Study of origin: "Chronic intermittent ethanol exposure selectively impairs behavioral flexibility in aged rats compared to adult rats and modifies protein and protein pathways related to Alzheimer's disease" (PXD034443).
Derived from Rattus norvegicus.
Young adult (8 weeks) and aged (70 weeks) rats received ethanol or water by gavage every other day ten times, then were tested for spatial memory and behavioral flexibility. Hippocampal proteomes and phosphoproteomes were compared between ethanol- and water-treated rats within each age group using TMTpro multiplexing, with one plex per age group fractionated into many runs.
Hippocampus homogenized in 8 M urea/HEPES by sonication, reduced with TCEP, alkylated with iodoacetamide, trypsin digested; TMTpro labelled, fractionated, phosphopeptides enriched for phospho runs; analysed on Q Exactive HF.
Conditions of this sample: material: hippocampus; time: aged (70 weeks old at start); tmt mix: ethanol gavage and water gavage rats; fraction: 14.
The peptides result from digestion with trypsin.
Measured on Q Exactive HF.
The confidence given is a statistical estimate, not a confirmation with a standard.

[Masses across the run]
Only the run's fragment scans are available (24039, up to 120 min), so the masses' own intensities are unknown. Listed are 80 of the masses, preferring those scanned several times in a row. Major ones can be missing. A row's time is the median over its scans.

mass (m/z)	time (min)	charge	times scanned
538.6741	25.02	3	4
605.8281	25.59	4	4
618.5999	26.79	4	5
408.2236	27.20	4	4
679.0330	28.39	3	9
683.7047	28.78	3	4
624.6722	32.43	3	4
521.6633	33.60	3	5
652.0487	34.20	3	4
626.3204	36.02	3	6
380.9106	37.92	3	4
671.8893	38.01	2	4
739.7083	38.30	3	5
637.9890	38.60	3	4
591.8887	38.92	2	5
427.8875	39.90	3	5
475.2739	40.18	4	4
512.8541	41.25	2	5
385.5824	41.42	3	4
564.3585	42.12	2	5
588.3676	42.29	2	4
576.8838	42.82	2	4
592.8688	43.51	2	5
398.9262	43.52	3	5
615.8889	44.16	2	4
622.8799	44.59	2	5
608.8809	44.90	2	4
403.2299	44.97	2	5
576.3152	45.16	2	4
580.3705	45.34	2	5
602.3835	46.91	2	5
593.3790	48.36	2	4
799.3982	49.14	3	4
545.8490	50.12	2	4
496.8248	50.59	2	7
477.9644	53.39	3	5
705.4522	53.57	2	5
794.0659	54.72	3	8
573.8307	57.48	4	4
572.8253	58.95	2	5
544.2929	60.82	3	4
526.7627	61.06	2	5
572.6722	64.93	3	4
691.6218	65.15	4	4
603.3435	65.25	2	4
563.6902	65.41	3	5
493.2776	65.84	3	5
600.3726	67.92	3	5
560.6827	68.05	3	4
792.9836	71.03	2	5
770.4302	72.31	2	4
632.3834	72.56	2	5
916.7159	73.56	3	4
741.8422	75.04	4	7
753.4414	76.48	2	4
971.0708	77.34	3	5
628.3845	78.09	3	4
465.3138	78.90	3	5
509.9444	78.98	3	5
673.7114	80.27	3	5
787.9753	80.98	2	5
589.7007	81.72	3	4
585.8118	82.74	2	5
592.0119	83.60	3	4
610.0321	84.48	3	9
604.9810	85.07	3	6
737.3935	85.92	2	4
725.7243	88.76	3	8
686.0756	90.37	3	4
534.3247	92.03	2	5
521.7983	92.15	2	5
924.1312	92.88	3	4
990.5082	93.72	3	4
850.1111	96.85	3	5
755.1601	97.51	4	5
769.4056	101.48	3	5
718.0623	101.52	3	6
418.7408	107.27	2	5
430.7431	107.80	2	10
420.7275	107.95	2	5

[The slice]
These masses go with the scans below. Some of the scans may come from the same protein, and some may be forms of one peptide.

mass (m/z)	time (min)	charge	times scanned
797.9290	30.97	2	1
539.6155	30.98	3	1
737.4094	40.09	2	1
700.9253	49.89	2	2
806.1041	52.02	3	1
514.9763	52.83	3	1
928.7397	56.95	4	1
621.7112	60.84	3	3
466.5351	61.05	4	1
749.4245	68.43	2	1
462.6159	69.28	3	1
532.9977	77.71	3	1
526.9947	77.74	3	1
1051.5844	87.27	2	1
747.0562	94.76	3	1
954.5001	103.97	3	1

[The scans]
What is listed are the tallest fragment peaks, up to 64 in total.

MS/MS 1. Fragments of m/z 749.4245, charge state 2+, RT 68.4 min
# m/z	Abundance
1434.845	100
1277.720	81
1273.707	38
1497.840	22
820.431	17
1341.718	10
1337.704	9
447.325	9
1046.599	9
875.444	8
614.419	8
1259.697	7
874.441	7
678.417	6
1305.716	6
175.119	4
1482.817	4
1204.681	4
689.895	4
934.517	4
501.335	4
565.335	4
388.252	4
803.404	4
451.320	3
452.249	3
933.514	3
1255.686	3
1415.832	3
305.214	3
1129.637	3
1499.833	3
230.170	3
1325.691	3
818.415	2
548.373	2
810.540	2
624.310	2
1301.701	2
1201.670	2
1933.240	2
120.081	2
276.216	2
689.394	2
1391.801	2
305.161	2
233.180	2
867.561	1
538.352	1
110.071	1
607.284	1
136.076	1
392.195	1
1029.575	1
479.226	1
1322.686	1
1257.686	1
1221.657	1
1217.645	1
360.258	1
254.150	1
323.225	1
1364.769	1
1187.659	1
What each peak is:
precursor: 1497.840
y8: 820.431
y10: 1046.599
b3-64: 614.419
b3: 678.417
b10-18: 1305.716
y1: 175.119
b2-64: 501.335
b2: 565.335
y8-17: 803.404
b1: 452.249
y9: 933.514
intact tag: 305.214
b5-64: 810.540
y6: 624.310
immonium F: 120.081
y2-17: 305.161
b6-64: 867.561
y6-17: 607.284
y3-17: 392.195
y10-17: 1029.575
y4-17: 479.226
Proposed peptides:
1) (+304.21)-M(+15.99)ILPVGASSFR	fairly confident
Protein: Alpha-enolase (Eno1, P04764)

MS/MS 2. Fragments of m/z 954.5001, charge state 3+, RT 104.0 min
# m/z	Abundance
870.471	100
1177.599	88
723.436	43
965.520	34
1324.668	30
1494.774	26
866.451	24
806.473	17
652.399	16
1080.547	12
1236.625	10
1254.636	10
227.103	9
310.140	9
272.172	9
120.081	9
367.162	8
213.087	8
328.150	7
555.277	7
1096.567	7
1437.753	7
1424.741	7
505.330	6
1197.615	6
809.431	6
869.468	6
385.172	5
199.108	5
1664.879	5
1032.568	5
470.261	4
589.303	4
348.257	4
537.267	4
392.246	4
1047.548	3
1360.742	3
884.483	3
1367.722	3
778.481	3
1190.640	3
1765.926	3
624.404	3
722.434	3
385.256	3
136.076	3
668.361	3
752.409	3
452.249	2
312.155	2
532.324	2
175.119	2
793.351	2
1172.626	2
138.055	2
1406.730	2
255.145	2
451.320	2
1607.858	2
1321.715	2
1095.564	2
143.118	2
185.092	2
What each peak is:
b5: 870.471
y11: 1177.599
b4: 723.436
y9: 965.520
y12: 1324.668
y14: 1494.774
y8: 866.451
b5-64: 806.473
b3: 652.399
y10: 1080.547
b9-18: 1236.625
b9: 1254.636
int(PE): 227.103
int(PET-18): 310.140
y2: 272.172
immonium F: 120.081
int(PD): 213.087
int(PET): 328.150
int(PETGIG): 555.277
b7: 1096.567
y13: 1437.753
b11: 1424.741
b2: 505.330
b8: 1197.615
y7: 809.431
int(PETG): 385.172
int(PE-28): 199.108
y16: 1664.879
b7-64: 1032.568
y11^2+: 589.303
b1: 392.246
b11-64: 1360.742
b10: 1367.722
b9-64: 1190.640
y17: 1765.926
a3: 624.404
y3: 385.256
immonium Y: 136.076
y6: 752.409
int(PDV): 312.155
y4: 532.324
y1: 175.119
b11-18: 1406.730
y2-17: 255.145
y15: 1607.858
int(PD-28): 185.092
Proposed peptides:
1) (+304.21)-SLFAM(+15.99)PETGIGLFPDVGGGYFLPR	confident
Protein: 3-hydroxyisobutyryl-CoA hydrolase, mitochondrial (Hibch, Q5XIE6)

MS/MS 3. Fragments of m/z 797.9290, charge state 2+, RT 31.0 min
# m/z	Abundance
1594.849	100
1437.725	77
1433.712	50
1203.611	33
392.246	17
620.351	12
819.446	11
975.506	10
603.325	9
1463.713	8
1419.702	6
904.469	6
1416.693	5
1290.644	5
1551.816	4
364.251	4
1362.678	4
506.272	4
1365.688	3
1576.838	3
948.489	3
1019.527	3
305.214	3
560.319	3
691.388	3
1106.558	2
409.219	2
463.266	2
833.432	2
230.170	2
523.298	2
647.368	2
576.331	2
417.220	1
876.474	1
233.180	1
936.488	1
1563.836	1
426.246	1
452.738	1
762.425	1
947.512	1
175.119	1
What each peak is:
precursor: 1594.849
y13: 1203.611
b1: 392.246
y6: 620.351
y9: 819.446
b8: 975.506
y6-17: 603.325
b7: 904.469
a1: 364.251
y5-17: 506.272
y10: 948.489
y11: 1019.527
intact tag: 305.214
y7: 691.388
y12: 1106.558
y4-17: 409.219
b6: 833.432
y5: 523.298
b4: 647.368
b3: 576.331
a7: 876.474
y4: 426.246
y8: 762.425
a8: 947.512
y1: 175.119
Proposed peptides:
1) (+304.21)-SPSAEGAAPPPGPR	confident
Protein: G protein-regulated inducer of neurite outgrowth 1 (Gprin1, A0A8I6AJM0)

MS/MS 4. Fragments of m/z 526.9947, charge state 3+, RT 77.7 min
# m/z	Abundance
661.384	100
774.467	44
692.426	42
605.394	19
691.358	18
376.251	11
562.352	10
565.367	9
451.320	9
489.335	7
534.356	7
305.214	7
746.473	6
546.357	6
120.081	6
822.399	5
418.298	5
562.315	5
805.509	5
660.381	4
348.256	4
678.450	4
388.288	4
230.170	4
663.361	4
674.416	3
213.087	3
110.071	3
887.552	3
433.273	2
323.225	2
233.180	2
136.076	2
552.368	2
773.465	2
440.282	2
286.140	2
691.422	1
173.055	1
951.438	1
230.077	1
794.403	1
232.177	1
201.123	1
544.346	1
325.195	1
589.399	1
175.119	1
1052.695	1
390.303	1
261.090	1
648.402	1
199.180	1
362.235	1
What each peak is:
b4: 661.384
b5: 774.467
y4: 692.426
y3: 605.394
b1: 376.251
y1: 451.320
b2: 489.335
y2: 534.356
intact tag: 305.214
a5: 746.473
b3: 546.357
y5: 805.509
a1: 348.256
y4-18: 674.416
b6: 887.552
int(LGD): 286.140
int(GD): 173.055
int(IS): 201.123
Proposed peptides:
1) (+304.21)-ALGDLISAT(-18.01)K(+304.21)	leaning
2) (+304.21)-ALGDLIS(-18.01)ATK(+304.21)	doubtful
The fragments leave the site open.
Protein: Talin 1 (Tln1, G3V852)

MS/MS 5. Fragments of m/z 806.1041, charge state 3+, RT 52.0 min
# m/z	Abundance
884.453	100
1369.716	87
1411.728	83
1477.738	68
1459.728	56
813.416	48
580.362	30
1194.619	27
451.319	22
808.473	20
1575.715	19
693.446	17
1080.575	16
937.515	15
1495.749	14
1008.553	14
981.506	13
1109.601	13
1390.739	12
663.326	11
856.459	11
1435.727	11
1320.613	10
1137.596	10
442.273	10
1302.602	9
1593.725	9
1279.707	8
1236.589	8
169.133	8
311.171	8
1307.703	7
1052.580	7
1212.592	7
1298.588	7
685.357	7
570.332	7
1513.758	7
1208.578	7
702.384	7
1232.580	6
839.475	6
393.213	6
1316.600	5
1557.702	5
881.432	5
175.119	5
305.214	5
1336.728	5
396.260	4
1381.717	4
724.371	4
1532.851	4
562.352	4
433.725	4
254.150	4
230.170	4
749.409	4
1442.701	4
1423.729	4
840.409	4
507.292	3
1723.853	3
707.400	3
What each peak is:
b5: 884.453
b4: 813.416
y2: 580.362
b9: 1194.619
y1: 451.319
y4: 808.473
y3: 693.446
b7: 1080.575
y5: 937.515
y6: 1008.553
b6: 981.506
y7: 1109.601
b11-18: 1390.739
a5: 856.459
b8: 1137.596
b1: 442.273
y9: 1279.707
int(PVGG): 311.171
b10: 1307.703
a7: 1052.580
b3: 685.357
b2: 570.332
intact tag: 305.214
y10: 1336.728
y12: 1532.851
y2-18: 562.352
b5-18^2+: 433.725
int(PVG): 254.150
b14: 1723.853
Proposed peptides:
1) (+304.21)-HQDQAPVGGLTAEDIEK(+304.21)	confident
Protein: Atypical kinase COQ8A, mitochondrial (Coq8a, Q5BJQ0)

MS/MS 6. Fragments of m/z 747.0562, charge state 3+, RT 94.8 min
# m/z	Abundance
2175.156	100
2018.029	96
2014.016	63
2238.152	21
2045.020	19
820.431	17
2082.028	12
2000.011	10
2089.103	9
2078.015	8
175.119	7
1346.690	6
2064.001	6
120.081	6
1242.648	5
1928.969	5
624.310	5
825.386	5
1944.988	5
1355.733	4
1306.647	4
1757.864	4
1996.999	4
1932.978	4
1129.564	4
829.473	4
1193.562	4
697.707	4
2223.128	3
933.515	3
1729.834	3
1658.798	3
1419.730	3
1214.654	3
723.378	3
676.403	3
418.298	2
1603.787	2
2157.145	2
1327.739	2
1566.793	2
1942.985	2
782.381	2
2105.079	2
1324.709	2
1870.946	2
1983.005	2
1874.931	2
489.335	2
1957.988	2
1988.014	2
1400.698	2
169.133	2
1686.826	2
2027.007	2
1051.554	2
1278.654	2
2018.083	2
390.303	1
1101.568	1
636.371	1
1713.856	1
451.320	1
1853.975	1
What each peak is:
y8: 820.431
y1: 175.119
immonium F: 120.081
b8-64: 1242.648
y6: 624.310
b9-64: 1355.733
b8: 1306.647
y16-64: 1757.864
b7-64: 1129.564
b7: 1193.562
y9: 933.515
b9: 1419.730
y7: 723.378
b1: 418.298
y14: 1603.787
y12: 1324.709
b2: 489.335
y15-64: 1686.826
a8: 1278.654
a1: 390.303
b3: 636.371
b15-64: 1853.975
Proposed peptides:
1) (+304.21)-LAM(+15.99)QEFMILPVGASSFR, carrying a sodium ion in place of a proton (+21.982 Da) at an undetermined site	tentative
Protein: Alpha-enolase (Eno1, P04764), if the peptide is right

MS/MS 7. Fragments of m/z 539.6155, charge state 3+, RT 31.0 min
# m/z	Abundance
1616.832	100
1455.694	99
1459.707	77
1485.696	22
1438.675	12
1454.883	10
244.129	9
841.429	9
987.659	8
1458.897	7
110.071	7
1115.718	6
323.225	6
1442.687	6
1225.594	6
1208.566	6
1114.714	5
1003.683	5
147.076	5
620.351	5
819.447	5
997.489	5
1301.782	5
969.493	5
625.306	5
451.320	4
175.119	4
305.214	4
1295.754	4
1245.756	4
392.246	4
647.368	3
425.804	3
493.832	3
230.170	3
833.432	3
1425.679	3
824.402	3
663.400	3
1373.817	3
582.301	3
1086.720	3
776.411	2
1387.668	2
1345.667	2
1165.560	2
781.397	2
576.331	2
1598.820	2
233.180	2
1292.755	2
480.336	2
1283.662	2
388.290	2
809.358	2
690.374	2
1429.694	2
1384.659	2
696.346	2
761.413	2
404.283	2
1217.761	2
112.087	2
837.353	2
What each peak is: no assignments
Proposed peptides: not identified

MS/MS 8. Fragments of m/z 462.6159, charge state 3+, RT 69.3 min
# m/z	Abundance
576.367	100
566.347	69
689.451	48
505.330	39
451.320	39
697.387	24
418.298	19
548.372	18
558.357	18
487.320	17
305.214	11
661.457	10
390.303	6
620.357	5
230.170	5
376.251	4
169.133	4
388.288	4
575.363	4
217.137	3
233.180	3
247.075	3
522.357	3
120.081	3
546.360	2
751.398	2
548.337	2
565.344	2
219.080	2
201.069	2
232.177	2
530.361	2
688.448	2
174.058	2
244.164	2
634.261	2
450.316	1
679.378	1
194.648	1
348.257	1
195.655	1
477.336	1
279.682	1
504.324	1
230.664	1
What each peak is:
b3: 576.367
y2: 566.347
b4: 689.451
b2: 505.330
y1: 451.320
y3: 697.387
b1: 418.298
a3: 548.372
b3-18: 558.357
b2-18: 487.320
intact tag: 305.214
a4: 661.457
a1: 390.303
int(MD): 247.075
y2-18: 548.337
int(MD-28): 219.080
y3-18: 679.378
a2: 477.336
Proposed peptides:
1) (+304.21)-ISALMDK(+304.21)	confident
Protein: Chmp1b protein (Chmp1b, B4F787)

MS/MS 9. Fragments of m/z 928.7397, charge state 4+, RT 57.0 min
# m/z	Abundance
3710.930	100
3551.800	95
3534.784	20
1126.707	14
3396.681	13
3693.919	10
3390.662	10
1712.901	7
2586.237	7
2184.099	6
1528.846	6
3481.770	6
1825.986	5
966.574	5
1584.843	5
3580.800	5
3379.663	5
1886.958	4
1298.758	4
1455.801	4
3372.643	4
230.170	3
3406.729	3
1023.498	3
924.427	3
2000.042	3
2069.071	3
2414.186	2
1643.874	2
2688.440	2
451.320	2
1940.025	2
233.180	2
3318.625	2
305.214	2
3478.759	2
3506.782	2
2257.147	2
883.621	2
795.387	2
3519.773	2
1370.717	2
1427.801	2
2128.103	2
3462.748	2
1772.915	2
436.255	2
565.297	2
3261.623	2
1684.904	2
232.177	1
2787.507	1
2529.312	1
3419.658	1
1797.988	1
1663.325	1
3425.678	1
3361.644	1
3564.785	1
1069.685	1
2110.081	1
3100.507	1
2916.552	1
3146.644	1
What each peak is:
y5: 1126.707
b9: 1712.901
b17: 2586.237
b13: 2184.099
y9: 1528.846
b10: 1825.986
b8: 1584.843
y12: 1886.958
y7: 1298.758
b7: 1455.801
b6: 1023.498
b5: 924.427
y13: 2000.042
b12: 2069.071
b15: 2414.186
y10: 1643.874
y1: 451.320
b11: 1940.025
intact tag: 305.214
y15: 2257.147
y2: 883.621
b4: 795.387
y8: 1427.801
y14: 2128.103
y11: 1772.915
b1: 436.255
b2: 565.297
b21: 3261.623
a9: 1684.904
a10: 1797.988
y4: 1069.685
y14-18: 2110.081
Proposed peptides:
1) (+304.21)-METEEVK(+304.21)EQINEDTEGDGGEK(+304.21)K(+304.21)	confident
Protein: High mobility group nucleosome-binding domain-containing protein 5 (Hmgn5, B4F777)

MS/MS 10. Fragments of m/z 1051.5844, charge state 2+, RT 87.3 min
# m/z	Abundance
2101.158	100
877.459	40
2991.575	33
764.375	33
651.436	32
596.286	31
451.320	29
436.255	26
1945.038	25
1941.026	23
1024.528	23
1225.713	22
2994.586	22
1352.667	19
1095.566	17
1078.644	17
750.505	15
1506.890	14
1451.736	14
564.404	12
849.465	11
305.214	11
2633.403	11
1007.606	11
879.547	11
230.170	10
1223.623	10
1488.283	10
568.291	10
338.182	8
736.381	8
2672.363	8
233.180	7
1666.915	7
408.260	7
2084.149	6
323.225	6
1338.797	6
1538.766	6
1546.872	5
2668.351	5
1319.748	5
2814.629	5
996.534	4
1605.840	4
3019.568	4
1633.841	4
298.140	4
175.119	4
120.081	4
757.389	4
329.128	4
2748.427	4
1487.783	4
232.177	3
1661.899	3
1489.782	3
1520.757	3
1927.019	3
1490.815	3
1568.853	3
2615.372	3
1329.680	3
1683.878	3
What each peak is:
b5: 877.459
b4: 764.375
y3: 651.436
b2: 596.286
y1: 451.320
b1: 436.255
b6: 1024.528
y8: 1225.713
b9: 1352.667
b7: 1095.566
y7: 1078.644
y4: 750.505
y11: 1506.890
b10: 1451.736
y2: 564.404
a5: 849.465
intact tag: 305.214
y6: 1007.606
y5: 879.547
b8: 1223.623
a2: 568.291
a4: 736.381
y12: 1666.915
a1: 408.260
y9: 1338.797
b11: 1538.766
a6: 996.534
b12-18: 1633.841
immonium F: 120.081
int(C(+57.02)PA): 329.128
b11-18: 1520.757
Proposed peptides:
1) (+304.21)-MC(+57.02)PAIFAQEVSLK(+304.21)	confident
Protein: Phosphatidylinositol-specific phospholipase C, X domain containing 3 (Plcxd3, D4A1H2)

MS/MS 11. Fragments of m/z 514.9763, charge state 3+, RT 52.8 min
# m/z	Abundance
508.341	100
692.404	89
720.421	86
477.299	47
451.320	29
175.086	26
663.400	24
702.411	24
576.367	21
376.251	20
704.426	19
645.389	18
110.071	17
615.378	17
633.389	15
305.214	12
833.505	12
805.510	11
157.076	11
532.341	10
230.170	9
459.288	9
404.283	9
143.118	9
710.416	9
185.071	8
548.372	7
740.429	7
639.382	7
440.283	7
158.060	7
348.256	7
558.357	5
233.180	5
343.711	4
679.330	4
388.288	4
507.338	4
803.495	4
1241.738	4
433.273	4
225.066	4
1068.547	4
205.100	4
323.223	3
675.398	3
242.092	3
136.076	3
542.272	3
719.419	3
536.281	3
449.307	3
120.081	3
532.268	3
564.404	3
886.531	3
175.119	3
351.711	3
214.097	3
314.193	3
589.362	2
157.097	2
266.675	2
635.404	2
What each peak is:
y2: 508.341
y1: 451.320
b4: 704.426
b3-18: 615.378
b3: 633.389
intact tag: 305.214
b2: 532.341
b1: 404.283
y4: 740.429
y3: 639.382
b5: 803.495
b6-18: 886.531
Proposed peptides:
1) (+304.21)-VQTAVTMGK(+304.21)	confident
Protein: Chmp1b protein (Chmp1b, B4F787)

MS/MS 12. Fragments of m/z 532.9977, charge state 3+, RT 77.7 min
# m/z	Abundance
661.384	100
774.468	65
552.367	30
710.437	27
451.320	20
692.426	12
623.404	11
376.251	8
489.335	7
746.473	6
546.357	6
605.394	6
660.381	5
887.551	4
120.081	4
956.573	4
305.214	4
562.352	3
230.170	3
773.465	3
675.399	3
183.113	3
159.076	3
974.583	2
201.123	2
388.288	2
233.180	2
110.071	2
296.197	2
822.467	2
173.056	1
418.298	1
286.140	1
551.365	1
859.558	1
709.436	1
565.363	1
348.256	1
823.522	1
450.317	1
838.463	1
What each peak is:
b4: 661.384
b5: 774.468
y2: 552.367
y4: 710.437
y1: 451.320
y4-18: 692.426
y3: 623.404
b1: 376.251
b2: 489.335
a5: 746.473
b3: 546.357
y3-18: 605.394
b6: 887.551
b7-18: 956.573
intact tag: 305.214
int(IS-18): 183.113
int(SA): 159.076
b7: 974.583
int(IS): 201.123
int(GD): 173.056
int(LGD): 286.140
a6: 859.558
a1: 348.256
y5: 823.522
Proposed peptides:
1) (+304.21)-ALGDLISATK(+304.21)	confident
Protein: Talin 1 (Tln1, G3V852)

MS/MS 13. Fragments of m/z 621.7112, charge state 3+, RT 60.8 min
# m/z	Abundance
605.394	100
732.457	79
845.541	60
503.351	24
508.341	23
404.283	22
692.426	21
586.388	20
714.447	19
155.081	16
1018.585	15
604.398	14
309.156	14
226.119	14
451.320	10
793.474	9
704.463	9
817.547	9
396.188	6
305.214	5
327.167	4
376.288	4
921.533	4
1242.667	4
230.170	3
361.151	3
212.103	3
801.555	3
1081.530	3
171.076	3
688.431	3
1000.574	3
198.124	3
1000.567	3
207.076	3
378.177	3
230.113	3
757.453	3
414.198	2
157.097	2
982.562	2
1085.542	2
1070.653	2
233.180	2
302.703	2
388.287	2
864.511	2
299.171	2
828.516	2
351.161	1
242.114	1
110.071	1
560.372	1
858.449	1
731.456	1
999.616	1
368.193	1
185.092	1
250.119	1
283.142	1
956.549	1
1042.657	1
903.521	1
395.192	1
What each peak is:
y3: 605.394
b4: 732.457
b5: 845.541
b2: 503.351
y2: 508.341
b1: 404.283
y4: 692.426
b3-18: 586.388
b4-18: 714.447
int(PG): 155.081
y8: 1018.585
b3: 604.398
int(PGA): 226.119
y1: 451.320
y5: 793.474
a4: 704.463
a5: 817.547
intact tag: 305.214
int(PGAT): 327.167
a1: 376.288
y7: 921.533
int(TQ-18): 212.103
y8-18: 1000.574
int(TQ): 230.113
int(PGATS): 414.198
int(SP-28): 157.097
b8: 1070.653
y6: 864.511
b5-17: 828.516
int(SPG): 242.114
b7: 999.616
int(SP): 185.092
a8: 1042.657
y7-18: 903.521
Proposed peptides:
1) (+304.21)-VVTQLPGATSPGK(+304.21)	confident
Protein: G protein-regulated inducer of neurite outgrowth 1 (Gprin1, A0A8I6AJM0)

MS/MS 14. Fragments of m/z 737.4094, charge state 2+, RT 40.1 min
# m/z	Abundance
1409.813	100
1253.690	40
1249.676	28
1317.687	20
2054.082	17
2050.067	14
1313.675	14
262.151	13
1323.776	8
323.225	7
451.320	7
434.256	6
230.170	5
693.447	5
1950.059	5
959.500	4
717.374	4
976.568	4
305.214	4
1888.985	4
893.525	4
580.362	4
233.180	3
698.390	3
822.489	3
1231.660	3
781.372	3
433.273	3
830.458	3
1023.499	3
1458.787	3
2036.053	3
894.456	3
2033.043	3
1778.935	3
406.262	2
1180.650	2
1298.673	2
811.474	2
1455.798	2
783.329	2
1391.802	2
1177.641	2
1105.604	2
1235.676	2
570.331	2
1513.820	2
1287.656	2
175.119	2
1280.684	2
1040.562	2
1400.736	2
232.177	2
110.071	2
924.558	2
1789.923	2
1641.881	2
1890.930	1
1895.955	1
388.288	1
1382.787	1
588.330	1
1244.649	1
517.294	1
What each peak is:
y1: 451.320
b1: 434.256
y3: 693.447
b6-64: 959.500
b4-64: 717.374
y6-64: 976.568
intact tag: 305.214
y5: 893.525
y2: 580.362
y4: 822.489
b4: 781.372
b5-64: 830.458
b6: 1023.499
b5: 894.456
a1: 406.262
y6: 1040.562
b3-64: 588.330
b2-64: 517.294
Proposed peptides:
1) (+304.21)-EM(+15.99)AELEK(+304.21)	fairly confident
Protein: COMM domain-containing protein 5 (Commd5, Q9ERR2)

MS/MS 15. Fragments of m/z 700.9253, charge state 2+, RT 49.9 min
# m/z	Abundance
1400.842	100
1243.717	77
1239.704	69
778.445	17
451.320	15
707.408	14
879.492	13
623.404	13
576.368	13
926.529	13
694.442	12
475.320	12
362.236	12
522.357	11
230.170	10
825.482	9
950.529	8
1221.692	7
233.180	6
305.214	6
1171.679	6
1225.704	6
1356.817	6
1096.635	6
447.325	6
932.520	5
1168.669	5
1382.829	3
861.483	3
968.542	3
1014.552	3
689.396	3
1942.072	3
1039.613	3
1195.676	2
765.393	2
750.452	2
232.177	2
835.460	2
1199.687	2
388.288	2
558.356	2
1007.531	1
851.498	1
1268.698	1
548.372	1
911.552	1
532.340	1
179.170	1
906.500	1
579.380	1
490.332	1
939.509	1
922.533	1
What each peak is:
precursor: 1400.842
b5: 778.445
y1: 451.320
b4: 707.408
b6: 879.492
y3: 623.404
b3: 576.368
y6: 926.529
y4: 694.442
b2: 475.320
b1: 362.236
y2: 522.357
y5: 825.482
b7: 950.529
intact tag: 305.214
a2: 447.325
b7-18: 932.520
b6-18: 861.483
b4-18: 689.396
y7: 1039.613
a5: 750.452
b3-18: 558.356
a6: 851.498
a3: 548.372
a7: 922.533
Proposed peptides:
1) (+304.21)-GITMATAK(+304.21)	confident
Protein: Talin 1 (Tln1, G3V852)

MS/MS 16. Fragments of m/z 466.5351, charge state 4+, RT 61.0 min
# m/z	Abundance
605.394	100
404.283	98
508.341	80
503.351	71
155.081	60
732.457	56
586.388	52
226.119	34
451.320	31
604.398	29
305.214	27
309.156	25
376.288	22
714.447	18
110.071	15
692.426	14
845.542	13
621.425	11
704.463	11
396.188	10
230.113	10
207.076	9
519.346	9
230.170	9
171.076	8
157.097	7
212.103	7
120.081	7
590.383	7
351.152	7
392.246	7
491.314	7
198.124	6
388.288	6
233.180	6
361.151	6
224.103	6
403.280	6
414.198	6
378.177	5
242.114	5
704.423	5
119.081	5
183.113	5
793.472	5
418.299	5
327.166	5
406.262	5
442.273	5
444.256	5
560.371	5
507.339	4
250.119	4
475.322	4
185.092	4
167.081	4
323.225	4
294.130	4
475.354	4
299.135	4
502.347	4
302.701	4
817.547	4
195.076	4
The same neutral mass as scan 13, at another charge and at about the same time. The peaks in common include that scan's b3, b4, b5, y1, y2, y3, y4 and y5.
What each peak is:
y3: 605.394
b1: 404.283
y2: 508.341
b2: 503.351
int(PG): 155.081
b4: 732.457
b3-18: 586.388
int(PGA): 226.119
y1: 451.320
b3: 604.398
intact tag: 305.214
a1: 376.288
b4-18: 714.447
y4: 692.426
b5: 845.542
a4: 704.463
int(TQ): 230.113
int(SP-28): 157.097
int(TQ-18): 212.103
y2-17: 491.314
int(SPG-18): 224.103
int(PGATS): 414.198
int(SPG): 242.114
y5: 793.472
int(PGAT): 327.166
int(SP): 185.092
int(SP-18): 167.081
a2: 475.354
a5: 817.547
Proposed peptides:
1) (+304.21)-VVTQLPGATSPGK(+304.21)	confident
Protein: G protein-regulated inducer of neurite outgrowth 1 (Gprin1, A0A8I6AJM0)

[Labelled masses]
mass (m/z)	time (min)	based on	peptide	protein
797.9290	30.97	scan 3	(+304.21)-SPSAEGAAPPPGPR	Gprin1
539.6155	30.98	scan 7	not assigned	-
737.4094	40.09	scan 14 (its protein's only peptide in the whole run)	(+304.21)-EM(+15.99)AELEK(+304.21)	Commd5 (rests on one peptide)
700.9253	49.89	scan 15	(+304.21)-GITMATAK(+304.21)	Tln1
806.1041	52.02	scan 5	(+304.21)-HQDQAPVGGLTAEDIEK(+304.21)	Coq8a
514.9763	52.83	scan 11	(+304.21)-VQTAVTMGK(+304.21)	Chmp1b
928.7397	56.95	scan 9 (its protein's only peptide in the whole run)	(+304.21)-METEEVK(+304.21)EQINEDTEGDGGEK(+304.21)K(+304.21)	Hmgn5 (rests on one peptide)
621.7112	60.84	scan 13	(+304.21)-VVTQLPGATSPGK(+304.21)	Gprin1
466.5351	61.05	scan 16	(+304.21)-VVTQLPGATSPGK(+304.21)	Gprin1
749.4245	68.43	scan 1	(+304.21)-M(+15.99)ILPVGASSFR	Eno1
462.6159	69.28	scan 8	(+304.21)-ISALMDK(+304.21)	Chmp1b
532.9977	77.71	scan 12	(+304.21)-ALGDLISATK(+304.21)	Tln1
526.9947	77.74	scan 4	(+304.21)-ALGDLISAT(-18.01)K(+304.21) (site uncertain)	Tln1
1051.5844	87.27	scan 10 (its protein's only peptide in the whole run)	(+304.21)-MC(+57.02)PAIFAQEVSLK(+304.21)	Plcxd3 (rests on one peptide)
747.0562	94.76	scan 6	(+304.21)-LAM(+15.99)QEFMILPVGASSFR + a sodium ion in place of a proton (+21.982 Da) (site open) (only a guess)	Eno1, if the peptide is right
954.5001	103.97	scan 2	(+304.21)-SLFAM(+15.99)PETGIGLFPDVGGGYFLPR	Hibch

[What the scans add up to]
- Scans 3, 13 and 16: 2 peptides of G protein-regulated inducer of neurite outgrowth 1 (Gprin1, A0A8I6AJM0). These scans cover residues 549-561 and 675-688 of its 914 residues.
- Scans 4, 12 and 15: 2 peptides of Talin 1 (Tln1, G3V852). These scans cover residues 2139-2148 and 2230-2237 of its 2590 residues.
- Scans 8 and 11: 2 peptides of Chmp1b protein (Chmp1b, B4F787). These scans cover residues 110-118 and 142-148 of its 230 residues.